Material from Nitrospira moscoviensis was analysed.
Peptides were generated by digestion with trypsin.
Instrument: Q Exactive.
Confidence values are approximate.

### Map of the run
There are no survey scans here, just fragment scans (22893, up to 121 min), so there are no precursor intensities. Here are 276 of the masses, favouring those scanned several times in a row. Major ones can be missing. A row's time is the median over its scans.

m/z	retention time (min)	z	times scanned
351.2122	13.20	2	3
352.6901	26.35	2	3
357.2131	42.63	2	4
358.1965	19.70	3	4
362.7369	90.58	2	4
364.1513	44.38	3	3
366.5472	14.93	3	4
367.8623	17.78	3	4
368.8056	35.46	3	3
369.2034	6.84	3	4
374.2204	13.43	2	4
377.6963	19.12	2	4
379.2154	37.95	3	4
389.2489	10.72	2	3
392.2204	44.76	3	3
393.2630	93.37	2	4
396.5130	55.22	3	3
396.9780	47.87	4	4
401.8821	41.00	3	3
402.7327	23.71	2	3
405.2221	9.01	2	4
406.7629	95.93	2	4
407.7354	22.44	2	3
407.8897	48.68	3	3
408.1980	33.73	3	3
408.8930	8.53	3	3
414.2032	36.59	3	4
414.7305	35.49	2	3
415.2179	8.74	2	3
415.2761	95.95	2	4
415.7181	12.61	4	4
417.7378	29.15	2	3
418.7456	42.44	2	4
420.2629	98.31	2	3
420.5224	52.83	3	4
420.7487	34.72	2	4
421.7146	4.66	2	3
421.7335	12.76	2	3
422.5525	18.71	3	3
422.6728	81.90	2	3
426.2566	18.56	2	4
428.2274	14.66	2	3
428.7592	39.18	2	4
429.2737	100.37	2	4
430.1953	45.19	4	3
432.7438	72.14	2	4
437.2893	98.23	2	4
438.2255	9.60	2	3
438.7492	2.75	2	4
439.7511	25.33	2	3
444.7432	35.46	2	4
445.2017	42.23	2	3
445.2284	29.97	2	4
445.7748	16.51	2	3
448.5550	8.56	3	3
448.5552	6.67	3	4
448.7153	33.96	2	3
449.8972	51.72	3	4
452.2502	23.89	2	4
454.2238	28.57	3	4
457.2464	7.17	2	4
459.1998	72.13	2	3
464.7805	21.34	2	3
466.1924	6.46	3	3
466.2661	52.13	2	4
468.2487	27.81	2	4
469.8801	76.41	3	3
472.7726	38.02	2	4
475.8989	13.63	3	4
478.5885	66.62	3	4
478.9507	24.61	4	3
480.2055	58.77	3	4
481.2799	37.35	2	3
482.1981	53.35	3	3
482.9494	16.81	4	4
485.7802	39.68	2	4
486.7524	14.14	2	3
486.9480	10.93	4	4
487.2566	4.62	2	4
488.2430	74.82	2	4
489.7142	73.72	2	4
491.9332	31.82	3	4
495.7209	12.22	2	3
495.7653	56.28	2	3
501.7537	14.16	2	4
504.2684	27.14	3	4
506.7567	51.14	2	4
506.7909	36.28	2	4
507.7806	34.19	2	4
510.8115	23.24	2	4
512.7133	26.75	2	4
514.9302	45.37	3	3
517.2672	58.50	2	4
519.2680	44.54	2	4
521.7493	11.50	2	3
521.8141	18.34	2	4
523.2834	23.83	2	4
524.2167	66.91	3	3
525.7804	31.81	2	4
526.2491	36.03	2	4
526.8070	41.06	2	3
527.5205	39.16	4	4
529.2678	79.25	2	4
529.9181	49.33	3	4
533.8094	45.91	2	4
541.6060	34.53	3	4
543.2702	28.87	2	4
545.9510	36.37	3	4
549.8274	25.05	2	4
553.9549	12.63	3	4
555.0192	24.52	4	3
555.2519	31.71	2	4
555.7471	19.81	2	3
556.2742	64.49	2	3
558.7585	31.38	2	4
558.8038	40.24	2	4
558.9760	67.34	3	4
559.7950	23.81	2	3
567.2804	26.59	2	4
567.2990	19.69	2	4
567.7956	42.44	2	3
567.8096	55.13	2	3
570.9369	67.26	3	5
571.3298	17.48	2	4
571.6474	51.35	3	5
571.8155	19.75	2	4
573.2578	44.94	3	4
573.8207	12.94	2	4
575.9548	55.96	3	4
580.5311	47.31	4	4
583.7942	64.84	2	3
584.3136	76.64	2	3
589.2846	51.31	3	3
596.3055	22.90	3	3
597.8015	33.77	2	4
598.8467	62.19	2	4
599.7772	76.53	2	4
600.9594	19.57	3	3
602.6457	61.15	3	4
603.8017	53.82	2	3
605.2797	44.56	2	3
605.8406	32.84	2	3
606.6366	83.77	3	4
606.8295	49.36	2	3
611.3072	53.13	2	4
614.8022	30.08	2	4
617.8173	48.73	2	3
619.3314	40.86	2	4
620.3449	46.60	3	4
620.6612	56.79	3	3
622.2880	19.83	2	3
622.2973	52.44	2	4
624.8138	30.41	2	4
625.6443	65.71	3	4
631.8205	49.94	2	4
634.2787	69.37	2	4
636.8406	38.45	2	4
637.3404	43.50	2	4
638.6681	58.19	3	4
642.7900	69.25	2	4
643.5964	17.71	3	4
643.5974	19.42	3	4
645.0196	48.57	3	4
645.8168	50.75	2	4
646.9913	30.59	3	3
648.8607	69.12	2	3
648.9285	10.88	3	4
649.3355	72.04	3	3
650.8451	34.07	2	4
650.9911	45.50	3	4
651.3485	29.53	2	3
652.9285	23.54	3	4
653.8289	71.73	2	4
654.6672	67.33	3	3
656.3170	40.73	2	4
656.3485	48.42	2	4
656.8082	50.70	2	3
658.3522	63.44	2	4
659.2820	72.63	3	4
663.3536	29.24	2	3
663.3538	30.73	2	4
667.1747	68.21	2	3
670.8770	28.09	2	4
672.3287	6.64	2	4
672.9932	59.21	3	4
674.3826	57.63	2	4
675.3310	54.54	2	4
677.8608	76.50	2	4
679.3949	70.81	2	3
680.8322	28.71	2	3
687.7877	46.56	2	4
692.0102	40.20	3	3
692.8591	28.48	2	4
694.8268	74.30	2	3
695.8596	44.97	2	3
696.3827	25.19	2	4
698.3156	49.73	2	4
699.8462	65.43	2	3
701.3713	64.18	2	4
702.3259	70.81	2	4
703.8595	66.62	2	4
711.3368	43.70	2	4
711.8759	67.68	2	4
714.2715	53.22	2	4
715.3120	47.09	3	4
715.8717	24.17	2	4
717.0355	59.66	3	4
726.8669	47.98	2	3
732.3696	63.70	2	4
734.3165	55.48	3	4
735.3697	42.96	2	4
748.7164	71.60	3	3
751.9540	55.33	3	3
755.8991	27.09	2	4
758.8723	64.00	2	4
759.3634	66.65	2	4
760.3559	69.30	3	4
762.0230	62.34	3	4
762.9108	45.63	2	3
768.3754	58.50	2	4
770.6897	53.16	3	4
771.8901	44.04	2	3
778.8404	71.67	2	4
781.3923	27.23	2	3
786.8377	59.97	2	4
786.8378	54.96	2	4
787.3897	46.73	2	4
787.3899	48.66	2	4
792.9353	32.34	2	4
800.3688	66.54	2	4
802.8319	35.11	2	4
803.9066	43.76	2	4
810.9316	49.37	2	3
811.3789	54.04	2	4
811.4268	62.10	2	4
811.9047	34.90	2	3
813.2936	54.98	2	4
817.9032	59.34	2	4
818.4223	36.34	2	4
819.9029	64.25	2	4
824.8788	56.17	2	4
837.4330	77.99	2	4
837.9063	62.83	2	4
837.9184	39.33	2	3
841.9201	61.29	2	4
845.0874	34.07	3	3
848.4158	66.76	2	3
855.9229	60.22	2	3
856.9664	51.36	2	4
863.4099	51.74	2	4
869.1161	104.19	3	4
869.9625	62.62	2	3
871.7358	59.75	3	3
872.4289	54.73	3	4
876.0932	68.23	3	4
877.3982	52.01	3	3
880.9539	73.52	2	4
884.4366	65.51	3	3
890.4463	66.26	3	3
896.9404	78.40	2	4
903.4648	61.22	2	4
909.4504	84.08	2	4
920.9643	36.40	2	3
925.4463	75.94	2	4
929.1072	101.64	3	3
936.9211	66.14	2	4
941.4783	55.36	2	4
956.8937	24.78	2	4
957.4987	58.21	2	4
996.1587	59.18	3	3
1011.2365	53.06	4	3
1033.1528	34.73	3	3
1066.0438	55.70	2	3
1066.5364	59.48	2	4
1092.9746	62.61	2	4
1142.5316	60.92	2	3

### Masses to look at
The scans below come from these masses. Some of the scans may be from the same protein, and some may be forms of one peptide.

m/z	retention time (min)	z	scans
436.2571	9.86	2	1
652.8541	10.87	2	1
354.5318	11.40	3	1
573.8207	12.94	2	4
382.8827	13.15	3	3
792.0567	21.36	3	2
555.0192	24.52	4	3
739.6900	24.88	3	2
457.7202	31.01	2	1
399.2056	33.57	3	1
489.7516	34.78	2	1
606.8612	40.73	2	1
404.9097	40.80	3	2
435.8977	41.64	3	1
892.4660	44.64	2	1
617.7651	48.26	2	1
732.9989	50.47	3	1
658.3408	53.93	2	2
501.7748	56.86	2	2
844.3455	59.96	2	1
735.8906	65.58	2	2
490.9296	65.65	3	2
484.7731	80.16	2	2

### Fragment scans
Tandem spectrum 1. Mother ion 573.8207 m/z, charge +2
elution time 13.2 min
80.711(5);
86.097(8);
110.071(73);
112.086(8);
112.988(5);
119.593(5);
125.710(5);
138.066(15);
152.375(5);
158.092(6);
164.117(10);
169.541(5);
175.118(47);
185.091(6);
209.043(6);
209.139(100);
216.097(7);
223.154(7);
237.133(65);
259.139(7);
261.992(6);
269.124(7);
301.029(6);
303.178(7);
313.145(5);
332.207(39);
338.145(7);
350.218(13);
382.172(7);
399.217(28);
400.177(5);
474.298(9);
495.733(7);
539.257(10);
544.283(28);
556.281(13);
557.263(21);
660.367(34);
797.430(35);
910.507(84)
Peak assignments: y1 +R (175.118), y4 +VVT (474.298), y6 +GE (660.367), y7 +H (797.430), y7^2 (399.217), y8 +L (910.507), b2 +HV (237.133), b3 +L (350.218), y1-NH3 (158.092), y2-NH3 (259.139), b3-H2O (332.207), a2 (209.139), imm. L/I (86.097), imm. H (110.071), imm. R-NH3 (112.086)
Putative peptide: HVLHGEVVTR, almost certain, 99%
From: Ferredoxin, 2Fe-2S (NITMOv2_1137, A0A0K2G9D9)

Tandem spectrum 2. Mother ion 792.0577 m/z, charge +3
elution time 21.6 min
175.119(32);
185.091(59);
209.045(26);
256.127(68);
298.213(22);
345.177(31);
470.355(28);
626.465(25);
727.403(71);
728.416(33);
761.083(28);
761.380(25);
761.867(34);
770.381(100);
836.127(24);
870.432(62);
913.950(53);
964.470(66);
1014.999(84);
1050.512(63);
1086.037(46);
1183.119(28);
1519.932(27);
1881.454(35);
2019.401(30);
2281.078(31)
Peak assignments: y1 +R (175.119), y14^2 (770.381), y16^2 +SL (870.432), y17^2 +S (913.950), y18^2 +T (964.470), y19^2 +T (1014.999), y20^2 +A (1050.512), y21^2 +A (1086.037), b4 (345.177), y14-H2O^2 (761.380), y14-NH3^2 (761.867), b2-H2O (185.091), b3-H2O (256.127)
Putative peptide: TTAATTSSLPSAPNQGHHGPERR via the M+1 peak, highly likely, 90%
From: Guanylate kinase (gmk, A0A0K2GC13)

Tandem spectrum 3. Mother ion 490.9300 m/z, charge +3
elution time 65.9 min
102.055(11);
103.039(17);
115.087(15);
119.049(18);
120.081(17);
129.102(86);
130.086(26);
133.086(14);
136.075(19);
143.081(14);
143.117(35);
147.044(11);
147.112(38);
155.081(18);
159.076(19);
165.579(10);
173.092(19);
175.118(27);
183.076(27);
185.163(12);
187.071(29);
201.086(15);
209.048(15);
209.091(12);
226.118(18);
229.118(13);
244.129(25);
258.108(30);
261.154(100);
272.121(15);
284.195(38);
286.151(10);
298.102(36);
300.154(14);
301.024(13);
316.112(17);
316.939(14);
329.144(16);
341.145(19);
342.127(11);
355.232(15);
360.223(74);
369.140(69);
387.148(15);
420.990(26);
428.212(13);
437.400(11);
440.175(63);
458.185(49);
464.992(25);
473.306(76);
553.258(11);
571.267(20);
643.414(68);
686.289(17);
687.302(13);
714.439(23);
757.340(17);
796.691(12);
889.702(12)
Peak assignments: y1 +K (147.112), y2 +N (261.154), y3 +V (360.223), y4 +I (473.306), y6 +GI (643.414), y7 +A (714.439), b2 +EA (201.086), b3 +D (316.112), b4 +A (387.148), b5 +A (458.185), b6 +L (571.267), b7 +D (686.289), b8 +A (757.340), y1-H2O (129.102), y1-NH3 (130.086), y2-NH3 (244.129), b2-H2O (183.076), b3-H2O (298.102), b4-H2O (369.140), b5-H2O (440.175), b6-H2O (553.258), a1 (102.055), a2 (173.092), AA-CO internal (115.087), AA internal (143.081), AD-CO internal (159.076), AD internal (187.071), LD internal (229.118), ADA internal (258.108), GII internal (284.195), ALD internal (300.154), ADAA internal (329.144), AGII internal (355.232)
Putative peptide: EADAALDAAGIIVNK, almost certain, 99%
From: Serine hydroxymethyltransferase (glyA, A0A0K2G6K8)

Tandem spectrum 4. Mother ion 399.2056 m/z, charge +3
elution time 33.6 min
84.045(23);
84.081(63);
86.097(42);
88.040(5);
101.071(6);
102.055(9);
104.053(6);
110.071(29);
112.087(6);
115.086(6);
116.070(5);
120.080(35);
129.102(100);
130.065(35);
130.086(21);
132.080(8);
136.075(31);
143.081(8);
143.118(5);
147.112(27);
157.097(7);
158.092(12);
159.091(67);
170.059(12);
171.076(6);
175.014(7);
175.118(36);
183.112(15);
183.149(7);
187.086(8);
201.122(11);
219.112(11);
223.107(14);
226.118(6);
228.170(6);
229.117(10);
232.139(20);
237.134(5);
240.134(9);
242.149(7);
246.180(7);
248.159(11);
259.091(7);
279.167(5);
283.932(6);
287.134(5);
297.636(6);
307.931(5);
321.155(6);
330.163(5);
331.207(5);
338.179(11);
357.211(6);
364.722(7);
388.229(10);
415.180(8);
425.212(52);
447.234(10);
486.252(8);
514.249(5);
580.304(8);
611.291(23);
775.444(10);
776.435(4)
Peak assignments: y1 +R (175.118), y2 +Y (338.179), y3 +S (425.212), y4 +W (611.291), b2 +VK (228.170), b3 +E (357.211), b4 +E (486.252), y1-NH3 (158.092), y2-NH3 (321.155), y4-NH3^2 (297.636), imm. E-H2O (84.045), imm. K-NH3 (84.081), imm. E (102.055), imm. R-NH3 (112.087), imm. Y (136.075), imm. W (159.091)
Putative peptide: VKEEVWSYR, almost certain, 98%
From: Guanylate kinase (gmk, A0A0K2GC13)

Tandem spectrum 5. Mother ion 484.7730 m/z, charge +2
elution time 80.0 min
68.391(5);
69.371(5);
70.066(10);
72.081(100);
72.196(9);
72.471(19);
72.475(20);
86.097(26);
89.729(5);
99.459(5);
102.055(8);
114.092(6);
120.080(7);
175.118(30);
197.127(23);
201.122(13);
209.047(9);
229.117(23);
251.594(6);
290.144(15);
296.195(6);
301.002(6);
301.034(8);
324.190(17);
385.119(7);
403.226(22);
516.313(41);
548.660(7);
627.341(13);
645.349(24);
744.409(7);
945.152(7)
Peak assignments: y1 +R (175.118), y2 +D (290.144), y3 +I (403.226), y4 +L (516.313), y5 +E (645.349), b3 +[Gln->pyro-Glu]-QIV (324.190), y5-H2O (627.341), a2 (197.127), a3 (296.195), VE-CO internal (201.122), VE internal (229.117), imm. V (72.081), imm. L/I (86.097), imm. E (102.055)
Putative peptide: [Gln->pyro-Glu]-QIVELIDR, almost certain, 99%
From: Serine hydroxymethyltransferase (glyA, A0A0K2G6K8)

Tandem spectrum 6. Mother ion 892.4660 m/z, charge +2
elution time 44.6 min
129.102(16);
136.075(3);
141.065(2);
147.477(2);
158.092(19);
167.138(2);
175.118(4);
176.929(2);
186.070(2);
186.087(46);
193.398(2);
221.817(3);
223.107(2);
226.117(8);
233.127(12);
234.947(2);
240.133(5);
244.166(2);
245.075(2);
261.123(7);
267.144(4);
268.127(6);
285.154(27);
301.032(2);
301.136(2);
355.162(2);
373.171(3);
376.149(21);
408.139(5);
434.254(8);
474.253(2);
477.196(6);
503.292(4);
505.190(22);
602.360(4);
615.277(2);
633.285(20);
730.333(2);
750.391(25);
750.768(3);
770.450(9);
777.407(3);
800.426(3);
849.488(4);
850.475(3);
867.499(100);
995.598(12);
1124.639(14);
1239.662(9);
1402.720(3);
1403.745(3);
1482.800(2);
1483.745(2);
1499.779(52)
Peak assignments: y1 +R (175.118), y5 (503.292), y6 +V (602.360), y8 +PA (770.450), y9 +P (867.499), y9^2 (434.254), y10 +K (995.598), y11 +E (1124.639), y12 +D (1239.662), y13 +Y (1402.720), y14 +P (1499.779), y14^2 (750.391), b2 +NA (186.087), b3 +V (285.154), y9-H2O (849.488), y9-NH3 (850.475), b3-H2O (267.144), b3-NH3 (268.127), a2 (158.092), PY-CO internal (233.127), DE internal (245.075), PY internal (261.123), DEK-H2O internal (355.162), DEK internal (373.171), PYD internal (376.149), YDE internal (408.139), PYDE internal (505.190), PYDEK internal (633.285), PYDEKP internal (730.333), imm. Y (136.075)
Putative peptide: NAVPYDEKPPAVASGIR, almost certain, 99%
From: Serine hydroxymethyltransferase (glyA, A0A0K2G6K8)

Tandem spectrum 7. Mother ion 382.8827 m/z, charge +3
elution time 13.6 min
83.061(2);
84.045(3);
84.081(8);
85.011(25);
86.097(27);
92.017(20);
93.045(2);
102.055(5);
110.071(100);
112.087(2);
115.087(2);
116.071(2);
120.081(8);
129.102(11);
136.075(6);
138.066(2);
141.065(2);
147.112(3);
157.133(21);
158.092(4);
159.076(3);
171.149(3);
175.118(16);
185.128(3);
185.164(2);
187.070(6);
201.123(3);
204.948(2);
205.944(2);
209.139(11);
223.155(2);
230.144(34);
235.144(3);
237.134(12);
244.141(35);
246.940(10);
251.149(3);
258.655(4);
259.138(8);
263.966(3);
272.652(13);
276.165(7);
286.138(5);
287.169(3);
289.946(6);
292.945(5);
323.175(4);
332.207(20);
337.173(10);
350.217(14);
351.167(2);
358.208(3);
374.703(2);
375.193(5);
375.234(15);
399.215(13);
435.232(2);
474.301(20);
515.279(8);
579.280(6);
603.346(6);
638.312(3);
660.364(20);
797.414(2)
The same neutral mass as scan 1, at another charge and at about the same time. Recurring here: that scan's b2, b3, y1, y4, y6 and y7^2.
Peak assignments: y1 +R (175.118), y2 +T (276.165), y3 +V (375.234), y4 +V (474.301), y5 +E (603.346), y6 +G (660.364), y7^2 +H (399.215), b2 +HV (237.134), b3 +L (350.217), b4^2 +H (244.141), b5^2 +G (272.652), b6^2 +E (337.173), y1-NH3 (158.092), y2-NH3 (259.138), y3-NH3 (358.208), b3-H2O (332.207), a2 (209.139), GE-CO internal (159.076), GE internal (187.070), VT internal (201.123), LH-CO internal (223.155), LH internal (251.149), GEV internal (286.138), imm. E-H2O (84.045), imm. L/I (86.097), imm. E (102.055), imm. H (110.071), imm. R-NH3 (112.087)
Putative peptide: HVLHGEVVTR, almost certain, 99%
From: Ferredoxin, 2Fe-2S (NITMOv2_1137, A0A0K2G9D9)

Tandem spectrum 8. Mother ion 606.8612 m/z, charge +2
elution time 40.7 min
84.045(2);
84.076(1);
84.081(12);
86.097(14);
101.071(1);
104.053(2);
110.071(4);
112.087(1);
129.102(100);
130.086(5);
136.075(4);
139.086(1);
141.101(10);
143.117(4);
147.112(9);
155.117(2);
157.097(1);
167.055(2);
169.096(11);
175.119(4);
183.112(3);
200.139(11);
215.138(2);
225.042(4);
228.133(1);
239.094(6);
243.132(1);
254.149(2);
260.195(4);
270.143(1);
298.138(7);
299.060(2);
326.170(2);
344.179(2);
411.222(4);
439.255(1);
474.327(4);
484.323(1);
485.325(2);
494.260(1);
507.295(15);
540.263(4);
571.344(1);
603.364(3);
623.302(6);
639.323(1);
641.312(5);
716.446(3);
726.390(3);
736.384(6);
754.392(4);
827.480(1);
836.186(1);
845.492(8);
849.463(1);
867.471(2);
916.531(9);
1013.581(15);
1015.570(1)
Peak assignments: y1 +K (147.112), y2 +I (260.195), y4 +TL (474.327), y5 +E (603.364), y6 +L (716.446), y7 +E (845.492), y8 +A (916.531), y9 +P (1013.581), y9^2 (507.295), y10^2 +K (571.344), b2 +AK (200.139), y1-H2O (129.102), y1-NH3 (130.086), y7-H2O (827.480), b2-NH3 (183.112), PAE internal (298.138), LET-H2O internal (326.170), LET internal (344.179), PAEL internal (411.222), PAELE internal (540.263), PAELET internal (641.312), imm. E-H2O (84.045), imm. K-NH3 (84.081), imm. L/I (86.097)
Putative peptide: AKPAELETLIK, almost certain, 99%
From: Endonuclease III (nth, A0A0K2GC23)

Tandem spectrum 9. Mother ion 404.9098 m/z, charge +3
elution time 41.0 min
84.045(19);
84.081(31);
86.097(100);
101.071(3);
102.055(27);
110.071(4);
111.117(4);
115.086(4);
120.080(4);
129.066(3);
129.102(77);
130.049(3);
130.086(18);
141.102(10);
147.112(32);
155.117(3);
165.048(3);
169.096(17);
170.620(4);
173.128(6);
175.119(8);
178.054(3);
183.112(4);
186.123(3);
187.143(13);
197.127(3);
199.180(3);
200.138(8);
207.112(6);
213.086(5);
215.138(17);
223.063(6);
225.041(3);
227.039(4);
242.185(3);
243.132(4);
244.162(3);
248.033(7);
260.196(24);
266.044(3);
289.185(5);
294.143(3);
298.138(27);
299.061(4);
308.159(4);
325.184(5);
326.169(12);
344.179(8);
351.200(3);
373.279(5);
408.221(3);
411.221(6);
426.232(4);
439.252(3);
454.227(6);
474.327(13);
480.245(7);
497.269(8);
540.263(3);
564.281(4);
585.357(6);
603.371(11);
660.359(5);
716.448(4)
Same neutral mass as scan 8, in a different charge state and at about the same time. Shared peaks include scan 8's b2, y1, y2, y4, y5 and y6.
Peak assignments: y1 +K (147.112), y2 +I (260.196), y3 +L (373.279), y3^2 (187.143), y4 +T (474.327), y5 +E (603.371), y6 +L (716.448), b2 +AK (200.138), b5 +PAE (497.269), y1-H2O (129.102), y1-NH3 (130.086), y2-H2O (242.185), y5-H2O (585.357), b2-NH3 (183.112), b4-NH3 (351.200), b5-NH3 (480.245), PAE internal (298.138), LET-H2O internal (326.169), LET internal (344.179), PAEL internal (411.221), KPAE internal (426.232), PAELE internal (540.263), imm. E-H2O (84.045), imm. K-NH3 (84.081), imm. L/I (86.097), imm. E (102.055)
Putative peptide: AKPAELETLIK, almost certain, 98%
From: Endonuclease III (nth, A0A0K2GC23)

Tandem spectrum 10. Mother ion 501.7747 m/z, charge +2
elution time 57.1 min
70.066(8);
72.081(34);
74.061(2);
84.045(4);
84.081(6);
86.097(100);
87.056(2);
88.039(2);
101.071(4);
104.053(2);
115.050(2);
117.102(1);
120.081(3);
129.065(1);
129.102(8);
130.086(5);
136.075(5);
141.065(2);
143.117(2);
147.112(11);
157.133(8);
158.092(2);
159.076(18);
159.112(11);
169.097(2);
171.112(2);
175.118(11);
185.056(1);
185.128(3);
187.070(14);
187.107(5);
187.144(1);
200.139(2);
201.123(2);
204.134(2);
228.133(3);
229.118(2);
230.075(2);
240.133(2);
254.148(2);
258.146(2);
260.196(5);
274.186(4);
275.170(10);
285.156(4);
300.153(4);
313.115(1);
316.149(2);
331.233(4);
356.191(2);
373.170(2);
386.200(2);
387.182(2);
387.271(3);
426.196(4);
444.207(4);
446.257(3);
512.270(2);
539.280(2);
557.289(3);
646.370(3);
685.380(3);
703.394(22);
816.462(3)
Peak assignments: y1 +K (147.112), y2 +L (260.196), y3 +A (331.233), y4 +D (446.257), y6 +SL (646.370), y7 +G (703.394), b2 +DA (187.070), b3 +I (300.153), b5 +GS (444.207), b6 +L (557.289), y1-H2O (129.102), y1-NH3 (130.086), y7-H2O (685.380), b5-H2O (426.196), b6-H2O (539.280), a1 (88.039), a2 (159.076), IG-CO internal (143.117), AI-CO internal (157.133), IG internal (171.112), AI internal (185.128), SL internal (201.123), LD internal (229.118), IGS-H2O internal (240.133), IGS internal (258.146), SLD internal (316.149), GSLD internal (373.170), SLDA internal (387.182), imm. K-NH3 (84.081), imm. L/I (86.097)
Putative peptide: DAIGSLDALK, almost certain, 99%
From: Serine hydroxymethyltransferase (glyA, A0A0K2G6K8)

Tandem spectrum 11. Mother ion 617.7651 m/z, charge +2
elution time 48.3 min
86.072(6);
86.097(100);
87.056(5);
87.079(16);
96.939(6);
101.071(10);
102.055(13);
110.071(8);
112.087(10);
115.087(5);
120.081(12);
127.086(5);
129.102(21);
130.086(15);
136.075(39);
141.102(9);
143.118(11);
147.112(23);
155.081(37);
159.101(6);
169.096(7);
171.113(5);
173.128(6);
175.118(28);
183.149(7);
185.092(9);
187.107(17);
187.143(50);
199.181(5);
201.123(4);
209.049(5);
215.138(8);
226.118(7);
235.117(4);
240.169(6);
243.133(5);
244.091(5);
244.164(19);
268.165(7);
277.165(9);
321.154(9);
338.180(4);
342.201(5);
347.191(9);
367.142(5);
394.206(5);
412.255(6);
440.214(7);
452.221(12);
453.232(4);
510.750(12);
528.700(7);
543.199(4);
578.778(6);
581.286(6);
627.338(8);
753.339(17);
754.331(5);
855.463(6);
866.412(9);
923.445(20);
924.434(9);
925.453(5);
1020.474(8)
Peak assignments: none
Putative peptide: no confident match

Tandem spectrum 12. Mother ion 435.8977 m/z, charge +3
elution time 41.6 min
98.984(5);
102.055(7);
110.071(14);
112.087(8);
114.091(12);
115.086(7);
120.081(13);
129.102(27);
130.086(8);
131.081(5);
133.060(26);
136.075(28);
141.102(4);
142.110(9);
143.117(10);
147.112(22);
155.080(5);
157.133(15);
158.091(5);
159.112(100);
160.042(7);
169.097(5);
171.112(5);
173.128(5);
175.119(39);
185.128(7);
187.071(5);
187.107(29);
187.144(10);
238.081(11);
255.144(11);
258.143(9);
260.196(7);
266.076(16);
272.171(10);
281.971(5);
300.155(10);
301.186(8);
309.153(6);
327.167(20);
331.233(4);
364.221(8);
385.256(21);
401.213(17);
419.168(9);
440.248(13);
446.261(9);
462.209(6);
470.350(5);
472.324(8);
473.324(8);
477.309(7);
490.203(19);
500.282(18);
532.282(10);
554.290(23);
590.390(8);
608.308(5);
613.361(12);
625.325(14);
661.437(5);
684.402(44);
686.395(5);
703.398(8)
Compared with scan 10, this peptide measures about 303.14 Da heavier. Shared peaks include scan 10's y1, y2, y3, y4 and y7. Shifted by that mass: scan 10's b2 to 490.203 (b4 here).
Peak assignments: y1 +K (147.112), y2 +L (260.196), y3 +A (331.233), y4 +D (446.261), y7 +GSL (703.398), b3 +M[Oxidation]RD (419.168), b4 +A (490.203), y1-H2O (129.102), y1-NH3 (130.086), a4 (462.209), imm. R-NH3 (112.087)
Putative peptide: M[Oxidation]RDAIGSLDALK, highly likely, 90%
From: Serine hydroxymethyltransferase (glyA, A0A0K2G6K8)

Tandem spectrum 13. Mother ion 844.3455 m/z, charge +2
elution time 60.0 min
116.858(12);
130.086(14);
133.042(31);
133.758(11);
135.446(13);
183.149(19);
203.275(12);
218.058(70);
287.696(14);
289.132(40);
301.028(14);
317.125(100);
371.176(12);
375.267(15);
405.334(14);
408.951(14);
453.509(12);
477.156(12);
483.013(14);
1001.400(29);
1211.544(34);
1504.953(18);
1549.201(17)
Peak assignments: y7 (1001.400), y9 +PI (1211.544), b2 +C[Carbamidomethyl]G (218.058), b3 +V (317.125), b4 +C[Carbamidomethyl] (477.156), y1-NH3 (130.086), a1 (133.042), a3 (289.132), C[Carbamidomethyl]PI internal (371.176)
Putative peptide: C[Carbamidomethyl]GVC[Carbamidomethyl]PIYDEC[Carbamidomethyl]TWK, highly likely, 90%
From: Endonuclease III (nth, A0A0K2GC23)

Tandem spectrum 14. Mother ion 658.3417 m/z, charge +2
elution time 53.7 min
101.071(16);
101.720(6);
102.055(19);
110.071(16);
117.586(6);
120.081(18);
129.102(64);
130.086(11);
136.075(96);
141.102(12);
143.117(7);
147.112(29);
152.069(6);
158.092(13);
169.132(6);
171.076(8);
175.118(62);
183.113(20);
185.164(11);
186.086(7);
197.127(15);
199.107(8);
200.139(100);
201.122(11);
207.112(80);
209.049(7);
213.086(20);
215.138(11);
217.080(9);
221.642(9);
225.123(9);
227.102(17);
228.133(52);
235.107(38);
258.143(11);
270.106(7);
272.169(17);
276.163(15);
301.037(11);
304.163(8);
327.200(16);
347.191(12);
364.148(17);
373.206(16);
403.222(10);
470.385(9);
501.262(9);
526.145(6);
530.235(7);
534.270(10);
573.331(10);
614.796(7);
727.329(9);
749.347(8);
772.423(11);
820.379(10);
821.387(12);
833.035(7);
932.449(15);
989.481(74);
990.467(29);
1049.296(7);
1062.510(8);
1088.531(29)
Peak assignments: y1 +R (175.118), y2 +E (304.163), y3 +V (403.222), y5 +AV (573.331), y7 +AQ (772.423), y8 +C[Carbamidomethyl] (932.449), y9 +G (989.481), y10 +V (1088.531), b2 +NL (228.133), b3 +V (327.200), y1-NH3 (158.092), a2 (200.139), imm. Q (101.071), imm. E (102.055)
Putative peptide: NLVGC[Carbamidomethyl]AQAVVER, almost certain, 99%
From: Endonuclease III (nth, A0A0K2GC23)

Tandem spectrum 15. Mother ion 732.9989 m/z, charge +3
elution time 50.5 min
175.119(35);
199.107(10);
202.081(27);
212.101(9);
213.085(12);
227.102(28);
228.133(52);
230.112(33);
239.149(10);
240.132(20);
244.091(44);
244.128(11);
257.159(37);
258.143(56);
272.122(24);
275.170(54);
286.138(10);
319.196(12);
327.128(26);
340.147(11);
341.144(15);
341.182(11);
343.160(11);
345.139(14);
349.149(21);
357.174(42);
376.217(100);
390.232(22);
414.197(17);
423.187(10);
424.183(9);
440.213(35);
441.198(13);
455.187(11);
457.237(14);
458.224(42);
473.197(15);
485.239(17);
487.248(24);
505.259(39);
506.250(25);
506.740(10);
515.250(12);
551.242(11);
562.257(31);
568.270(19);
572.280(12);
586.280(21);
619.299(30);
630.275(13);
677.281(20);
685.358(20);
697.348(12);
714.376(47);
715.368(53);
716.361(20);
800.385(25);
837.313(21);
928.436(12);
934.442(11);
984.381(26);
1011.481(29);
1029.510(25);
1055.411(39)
Peak assignments: y1 +R (175.119), y5 (562.257), y6 +D (677.281), y7 +C[Carbamidomethyl] (837.313), y8 +F (984.381), y9 +A (1055.411), b4 (485.239), b5 +S (572.280), b6 +L (685.358), b7 +D (800.385), b8 +Q (928.436), b9^2 +T (515.250), b9-H2O (1011.481), b9-H2O^2 (506.250), b9-NH3^2 (506.740), EQS-H2O internal (327.128), EQS internal (345.139), LDQ internal (357.174), EQSL internal (458.224)
Putative peptide: RAEQSLDQTIAFC[Carbamidomethyl]DASNDR, almost certain, 99%
From: Uncharacterized protein (NITMOv2_2252, A0A0K2GCJ5)

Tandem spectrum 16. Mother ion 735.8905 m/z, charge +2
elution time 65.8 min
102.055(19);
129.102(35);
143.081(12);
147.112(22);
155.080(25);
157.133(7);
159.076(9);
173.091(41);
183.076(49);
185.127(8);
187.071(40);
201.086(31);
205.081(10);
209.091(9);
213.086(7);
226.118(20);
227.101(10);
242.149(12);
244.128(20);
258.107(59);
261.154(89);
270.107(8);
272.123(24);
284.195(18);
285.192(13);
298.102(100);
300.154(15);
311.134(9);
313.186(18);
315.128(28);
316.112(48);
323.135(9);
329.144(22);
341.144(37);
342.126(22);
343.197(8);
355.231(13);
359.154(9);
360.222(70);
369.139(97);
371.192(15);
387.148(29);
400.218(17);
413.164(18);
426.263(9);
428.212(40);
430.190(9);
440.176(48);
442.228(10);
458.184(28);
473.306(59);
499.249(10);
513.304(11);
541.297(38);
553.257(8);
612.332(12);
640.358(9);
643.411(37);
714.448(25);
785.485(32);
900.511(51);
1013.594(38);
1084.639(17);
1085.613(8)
The same neutral mass as scan 3, at another charge and at about the same time. Recurring here: that scan's b4, b5, y1, y2, y3, y4, y6 and y7.
Peak assignments: y1 +K (147.112), y2 +N (261.154), y3 +V (360.222), y4 +I (473.306), y6 +GI (643.411), y7 +A (714.448), y8 +A (785.485), y9 +D (900.511), y10 +L (1013.594), y11 +A (1084.639), b2 +EA (201.086), b3 +D (316.112), b4 +A (387.148), b5 +A (458.184), y1-H2O (129.102), y2-NH3 (244.128), y3-NH3 (343.197), b2-H2O (183.076), b3-H2O (298.102), b4-H2O (369.139), b5-H2O (440.176), b6-H2O (553.257), a1 (102.055), a2 (173.091), a4 (359.154), a5 (430.190), AA internal (143.081), AL-CO internal (157.133), AD-CO internal (159.076), AL internal (185.127), AD internal (187.071), AGI internal (242.149), ADA internal (258.107), GII internal (284.195), ALD internal (300.154), AAGI internal (313.186), DAAG internal (315.128), ADAA internal (329.144), AGII internal (355.231), DAAL internal (371.192)
Putative peptide: EADAALDAAGIIVNK, almost certain, 99%
From: Serine hydroxymethyltransferase (glyA, A0A0K2G6K8)

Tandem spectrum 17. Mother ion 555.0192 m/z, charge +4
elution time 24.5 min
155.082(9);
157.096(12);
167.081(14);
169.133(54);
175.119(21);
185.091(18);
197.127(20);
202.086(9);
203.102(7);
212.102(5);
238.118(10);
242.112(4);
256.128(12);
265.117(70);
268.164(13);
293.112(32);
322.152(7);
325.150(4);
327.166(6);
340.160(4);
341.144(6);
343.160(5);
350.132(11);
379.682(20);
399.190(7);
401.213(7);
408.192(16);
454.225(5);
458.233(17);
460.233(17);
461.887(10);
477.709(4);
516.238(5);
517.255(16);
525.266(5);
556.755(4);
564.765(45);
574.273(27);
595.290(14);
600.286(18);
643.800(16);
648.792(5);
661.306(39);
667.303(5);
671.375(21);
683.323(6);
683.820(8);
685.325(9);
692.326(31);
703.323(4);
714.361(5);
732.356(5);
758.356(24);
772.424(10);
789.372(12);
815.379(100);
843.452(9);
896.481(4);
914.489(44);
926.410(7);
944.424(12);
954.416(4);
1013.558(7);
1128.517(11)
Peak assignments: y1 +R (175.119), y3 +PE (401.213), y4 +G (458.233), y5 +H (595.290), y6 +H (732.356), y7 +G (789.372), y9^2 +NQ (516.238), y10 +P (1128.517), y10^2 (564.765), y11^2 +A (600.286), y12^2 +S (643.800), y13^2 +P (692.326), y13^3 (461.887), b2 +TT (203.102), y13-H2O^2 (683.323), y13-NH3^2 (683.820), b2-H2O (185.091), b3-H2O (256.128), b4-H2O (327.166), b8-H2O (703.323), PNQ internal (340.160)
Putative peptide: TTAATTSSLPSAPNQGHHGPER, almost certain, 99%
From: Guanylate kinase (gmk, A0A0K2GC13)

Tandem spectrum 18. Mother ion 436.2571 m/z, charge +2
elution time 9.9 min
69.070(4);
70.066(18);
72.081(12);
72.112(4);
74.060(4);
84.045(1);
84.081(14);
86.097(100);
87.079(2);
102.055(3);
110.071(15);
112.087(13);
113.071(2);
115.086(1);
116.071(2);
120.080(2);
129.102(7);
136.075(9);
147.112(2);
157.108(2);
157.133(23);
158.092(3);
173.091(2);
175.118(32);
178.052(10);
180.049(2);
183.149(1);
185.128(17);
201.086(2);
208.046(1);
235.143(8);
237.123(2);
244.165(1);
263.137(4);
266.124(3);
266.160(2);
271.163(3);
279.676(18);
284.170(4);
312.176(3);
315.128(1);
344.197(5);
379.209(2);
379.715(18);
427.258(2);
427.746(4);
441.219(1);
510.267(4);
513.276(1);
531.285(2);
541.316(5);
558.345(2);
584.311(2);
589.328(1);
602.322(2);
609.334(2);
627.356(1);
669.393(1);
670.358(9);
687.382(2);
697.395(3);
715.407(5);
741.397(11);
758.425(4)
Peak assignments: y1 +R (175.118), y4 +NLR (558.345), y4^2 (279.676), y5 +E (687.382), y5^2 (344.197), y6 +A (758.425), y6^2 (379.715), b2 +IA (185.128), b6 (697.395), y1-H2O (157.108), y1-NH3 (158.092), y4-NH3 (541.316), y4-NH3^2 (271.163), y5-NH3 (670.358), y6-NH3 (741.397), a2 (157.133), prec-NH3^2 (427.746), AE-CO internal (173.091), AE internal (201.086), AEN internal (315.128), ENLR internal (513.276), imm. E-H2O (84.045), imm. L/I (86.097), imm. E (102.055), imm. R-NH3 (112.087)
Putative peptide: IAENLRR, highly likely, 90%
From: Endonuclease III (nth, A0A0K2GC23)

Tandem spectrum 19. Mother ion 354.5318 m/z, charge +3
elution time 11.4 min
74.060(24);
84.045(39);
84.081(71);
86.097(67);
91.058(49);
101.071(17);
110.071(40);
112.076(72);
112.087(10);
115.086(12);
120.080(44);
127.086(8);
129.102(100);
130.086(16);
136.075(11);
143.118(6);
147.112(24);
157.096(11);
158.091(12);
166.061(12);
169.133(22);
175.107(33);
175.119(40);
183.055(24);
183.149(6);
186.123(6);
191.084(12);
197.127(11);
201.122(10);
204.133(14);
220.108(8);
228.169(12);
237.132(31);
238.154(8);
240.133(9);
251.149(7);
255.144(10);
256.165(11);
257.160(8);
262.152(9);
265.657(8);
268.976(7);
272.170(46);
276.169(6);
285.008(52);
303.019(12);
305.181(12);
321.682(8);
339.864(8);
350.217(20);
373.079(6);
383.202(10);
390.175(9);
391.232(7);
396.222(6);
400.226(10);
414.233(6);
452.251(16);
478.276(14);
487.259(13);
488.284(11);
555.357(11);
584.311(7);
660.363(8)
Peak assignments: y1 +R (175.119), y2 +P (272.170), y3 +Q (400.226), y4 +S (487.259), y5 +P (584.311), b2 +VH (237.132), b3 +L (350.217), b4 +Q (478.276), y1-NH3 (158.091), y2-NH3 (255.144), y3-NH3 (383.202), imm. Q-NH3 (84.045), imm. L/I (86.097), imm. Q (101.071), imm. H (110.071), imm. R-NH3 (112.087)
Putative peptide: VHLQPSQPR, almost certain, 99%
From: Transcriptional regulator, NifA subfamily, Fis Family (NITMOv2_4144, A0A0K2GHW8)

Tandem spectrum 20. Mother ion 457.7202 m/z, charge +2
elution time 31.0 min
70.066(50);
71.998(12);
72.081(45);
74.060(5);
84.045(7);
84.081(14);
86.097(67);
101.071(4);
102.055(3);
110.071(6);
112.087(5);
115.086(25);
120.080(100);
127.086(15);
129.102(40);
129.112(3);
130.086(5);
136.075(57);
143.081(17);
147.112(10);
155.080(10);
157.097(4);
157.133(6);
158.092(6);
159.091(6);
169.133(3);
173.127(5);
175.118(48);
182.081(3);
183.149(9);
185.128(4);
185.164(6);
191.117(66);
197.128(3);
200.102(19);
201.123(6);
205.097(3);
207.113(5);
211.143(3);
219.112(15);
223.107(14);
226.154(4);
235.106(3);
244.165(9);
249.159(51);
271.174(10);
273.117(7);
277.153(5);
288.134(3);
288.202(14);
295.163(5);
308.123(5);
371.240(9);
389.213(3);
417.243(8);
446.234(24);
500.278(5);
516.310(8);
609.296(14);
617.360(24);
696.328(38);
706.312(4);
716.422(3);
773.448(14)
Peak assignments: y1 +R (175.118), y3 +VD (389.213), y4 +G (446.234), y5 +Y (609.296), y6 +S (696.328), b2 +AF (219.112), y1-NH3 (158.092), y2-NH3 (273.117), b3-H2O (288.134), a2 (191.117), GV-CO internal (129.102), GV internal (157.097), FS-CO internal (207.113), FS internal (235.106), SYG internal (308.123), imm. V (72.081), imm. R-NH3 (112.087), imm. F (120.080), imm. R (129.112), imm. Y (136.075)
Putative peptide: AFSYGVDR, almost certain, 99%
From: Serine hydroxymethyltransferase (glyA, A0A0K2G6K8)

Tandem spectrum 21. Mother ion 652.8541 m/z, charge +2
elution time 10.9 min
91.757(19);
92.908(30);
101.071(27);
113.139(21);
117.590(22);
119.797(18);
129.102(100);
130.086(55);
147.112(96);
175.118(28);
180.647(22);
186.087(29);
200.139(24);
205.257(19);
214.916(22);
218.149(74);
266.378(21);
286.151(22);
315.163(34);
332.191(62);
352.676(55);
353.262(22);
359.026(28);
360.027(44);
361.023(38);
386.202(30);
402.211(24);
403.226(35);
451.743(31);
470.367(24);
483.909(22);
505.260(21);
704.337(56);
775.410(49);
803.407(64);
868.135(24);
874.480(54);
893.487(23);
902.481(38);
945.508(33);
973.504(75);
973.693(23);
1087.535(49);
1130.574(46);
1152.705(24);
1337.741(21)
Peak assignments: y1 +K (147.112), y2 +A (218.149), y3 +N (332.191), y4 +A (403.226), b5 (704.337), b5^2 (352.676), b6 +V (803.407), b6^2 (402.211), b7 +V (902.481), b7^2 (451.743), b8 +A (973.504), y1-H2O (129.102), y1-NH3 (130.086), y2-H2O (200.139), y3-NH3 (315.163), y4-NH3 (386.202), a7 (874.480), AN internal (186.087), imm. Q (101.071)
Putative peptide: RYQQQVVANAK, almost certain, 99%
From: Serine hydroxymethyltransferase (glyA, A0A0K2G6K8)

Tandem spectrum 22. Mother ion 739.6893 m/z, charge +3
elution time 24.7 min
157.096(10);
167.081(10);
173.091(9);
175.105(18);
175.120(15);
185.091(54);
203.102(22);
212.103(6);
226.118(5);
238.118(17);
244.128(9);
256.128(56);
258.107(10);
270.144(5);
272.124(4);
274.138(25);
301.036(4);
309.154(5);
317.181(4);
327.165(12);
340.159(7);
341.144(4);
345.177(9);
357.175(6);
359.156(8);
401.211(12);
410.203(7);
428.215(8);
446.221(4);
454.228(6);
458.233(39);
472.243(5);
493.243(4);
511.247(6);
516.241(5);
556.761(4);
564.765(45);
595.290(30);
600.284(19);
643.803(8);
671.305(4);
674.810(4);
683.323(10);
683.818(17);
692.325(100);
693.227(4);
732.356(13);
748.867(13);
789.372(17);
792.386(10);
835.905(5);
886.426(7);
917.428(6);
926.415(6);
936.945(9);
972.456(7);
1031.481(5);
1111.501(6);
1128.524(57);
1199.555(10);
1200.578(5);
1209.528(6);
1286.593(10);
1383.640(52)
Same neutral mass as scan 17, at another charge and at about the same time. Recurring here: that scan's y6, y7, y9^2, y10, y10^2, y11^2, y12^2 and y13^2.
Peak assignments: y1 +R (175.120), y3 +PE (401.211), y4 +G (458.233), y5 +H (595.290), y6 +H (732.356), y7 +G (789.372), y8 +Q (917.428), y9 +N (1031.481), y9^2 (516.241), y10 +P (1128.524), y10^2 (564.765), y11 +A (1199.555), y11^2 (600.284), y12 +S (1286.593), y12^2 (643.803), y13 +P (1383.640), y13^2 (692.325), y14^2 +L (748.867), y15^2 +S (792.386), y16^2 +S (835.905), y17^2 +T (886.426), y18^2 +T (936.945), y19^2 +A (972.456), b2 +TT (203.102), b3 +A (274.138), b4 +A (345.177), b5 +T (446.221), y10-NH3 (1111.501), y13-H2O^2 (683.323), y13-NH3^2 (683.818), b2-H2O (185.091), b3-H2O (256.128), b4-H2O (327.165), b5-H2O (428.215), a2 (175.105), a4 (317.181), TA internal (173.091), PN internal (212.103), TAA-H2O internal (226.118), TAA internal (244.128), PNQ internal (340.159)
Putative peptide: TTAATTSSLPSAPNQGHHGPER, almost certain, 99%
From: Guanylate kinase (gmk, A0A0K2GC13)

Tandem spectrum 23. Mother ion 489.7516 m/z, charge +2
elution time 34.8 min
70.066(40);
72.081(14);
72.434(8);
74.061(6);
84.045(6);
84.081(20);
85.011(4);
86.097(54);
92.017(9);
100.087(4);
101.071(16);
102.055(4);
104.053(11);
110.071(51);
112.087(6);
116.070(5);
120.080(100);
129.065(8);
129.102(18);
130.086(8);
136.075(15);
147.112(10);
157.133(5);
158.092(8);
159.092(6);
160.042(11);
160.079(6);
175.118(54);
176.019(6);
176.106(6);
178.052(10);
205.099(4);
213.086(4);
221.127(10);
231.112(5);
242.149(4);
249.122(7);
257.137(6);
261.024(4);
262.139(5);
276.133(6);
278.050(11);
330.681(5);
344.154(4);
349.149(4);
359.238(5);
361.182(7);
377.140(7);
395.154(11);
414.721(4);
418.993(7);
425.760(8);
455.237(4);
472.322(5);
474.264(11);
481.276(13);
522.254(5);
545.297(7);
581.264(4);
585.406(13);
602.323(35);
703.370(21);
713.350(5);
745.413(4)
Peak assignments: y1 +R (175.118), y3 +AD (361.182), y4 +L (474.264), y5 +A (545.297), y6 +G (602.323), y7 +T (703.370), b2 +GA (129.065), b3 +F (276.133), y1-NH3 (158.092), y3-NH3 (344.154), a2 (101.071), FT-CO internal (221.127), FT-H2O internal (231.112), GAL internal (242.149), FT internal (249.122), imm. T (74.061), imm. L/I (86.097), imm. R-NH3 (112.087), imm. F (120.080)
Putative peptide: GAFTGALADR, almost certain, 99%
From: Transcriptional regulator, NifA subfamily, Fis Family (NITMOv2_4144, A0A0K2GHW8)

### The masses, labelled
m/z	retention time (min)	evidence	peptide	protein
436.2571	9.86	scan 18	IAENLRR	nth
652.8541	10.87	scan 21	RYQQQVVANAK	glyA
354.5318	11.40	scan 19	VHLQPSQPR	Transcriptional regulator, NifA subfamily, Fis Family (A0A0K2GHW8)
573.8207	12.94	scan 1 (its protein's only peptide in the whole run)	HVLHGEVVTR	Ferredoxin, 2Fe-2S (A0A0K2G9D9) (rests on one peptide)
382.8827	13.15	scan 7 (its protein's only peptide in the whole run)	HVLHGEVVTR	Ferredoxin, 2Fe-2S (A0A0K2G9D9) (rests on one peptide)
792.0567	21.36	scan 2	TTAATTSSLPSAPNQGHHGPERR via the M+1 peak	gmk
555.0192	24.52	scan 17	TTAATTSSLPSAPNQGHHGPER	gmk
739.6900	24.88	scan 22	TTAATTSSLPSAPNQGHHGPER	gmk
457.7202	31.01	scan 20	AFSYGVDR	glyA
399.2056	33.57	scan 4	VKEEVWSYR	gmk
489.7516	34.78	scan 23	GAFTGALADR	Transcriptional regulator, NifA subfamily, Fis Family (A0A0K2GHW8)
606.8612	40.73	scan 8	AKPAELETLIK	nth
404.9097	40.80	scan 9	AKPAELETLIK	nth
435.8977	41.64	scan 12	M[Oxidation]RDAIGSLDALK	glyA
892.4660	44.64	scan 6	NAVPYDEKPPAVASGIR	glyA
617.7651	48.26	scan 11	unlabelled	-
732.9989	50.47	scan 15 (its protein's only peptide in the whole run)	RAEQSLDQTIAFC[Carbamidomethyl]DASNDR	Uncharacterized protein (A0A0K2GCJ5) (rests on one peptide)
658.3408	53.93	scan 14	NLVGC[Carbamidomethyl]AQAVVER	nth
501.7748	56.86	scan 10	DAIGSLDALK	glyA
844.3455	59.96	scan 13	C[Carbamidomethyl]GVC[Carbamidomethyl]PIYDEC[Carbamidomethyl]TWK	nth
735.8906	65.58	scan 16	EADAALDAAGIIVNK	glyA
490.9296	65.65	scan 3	EADAALDAAGIIVNK	glyA
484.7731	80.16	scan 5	[Gln->pyro-Glu]-QIVELIDR	glyA

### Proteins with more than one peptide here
- Scans 2, 4, 17 and 22: 3 peptides of Guanylate kinase (gmk, A0A0K2GC13). These scans cover residues 2-24 and 172-180 of its 238 residues.
- Scans 3, 5, 6, 10, 12, 16, 20 and 21: 7 peptides of Serine hydroxymethyltransferase (glyA, A0A0K2G6K8). These scans cover residues 1-12, 145-152, 287-297, 333-364 and 382-389 of its 420 residues.
- Scans 8, 9, 13, 14 and 18: 4 peptides of Endonuclease III (nth, A0A0K2GC23). These scans cover residues 19-25, 77-87, 98-109 and 204-216 of its 221 residues.
- Scans 19 and 23: 2 peptides of Transcriptional regulator, NifA subfamily, Fis Family (NITMOv2_4144, A0A0K2GHW8). These scans cover residues 288-297 and 451-459 of its 531 residues.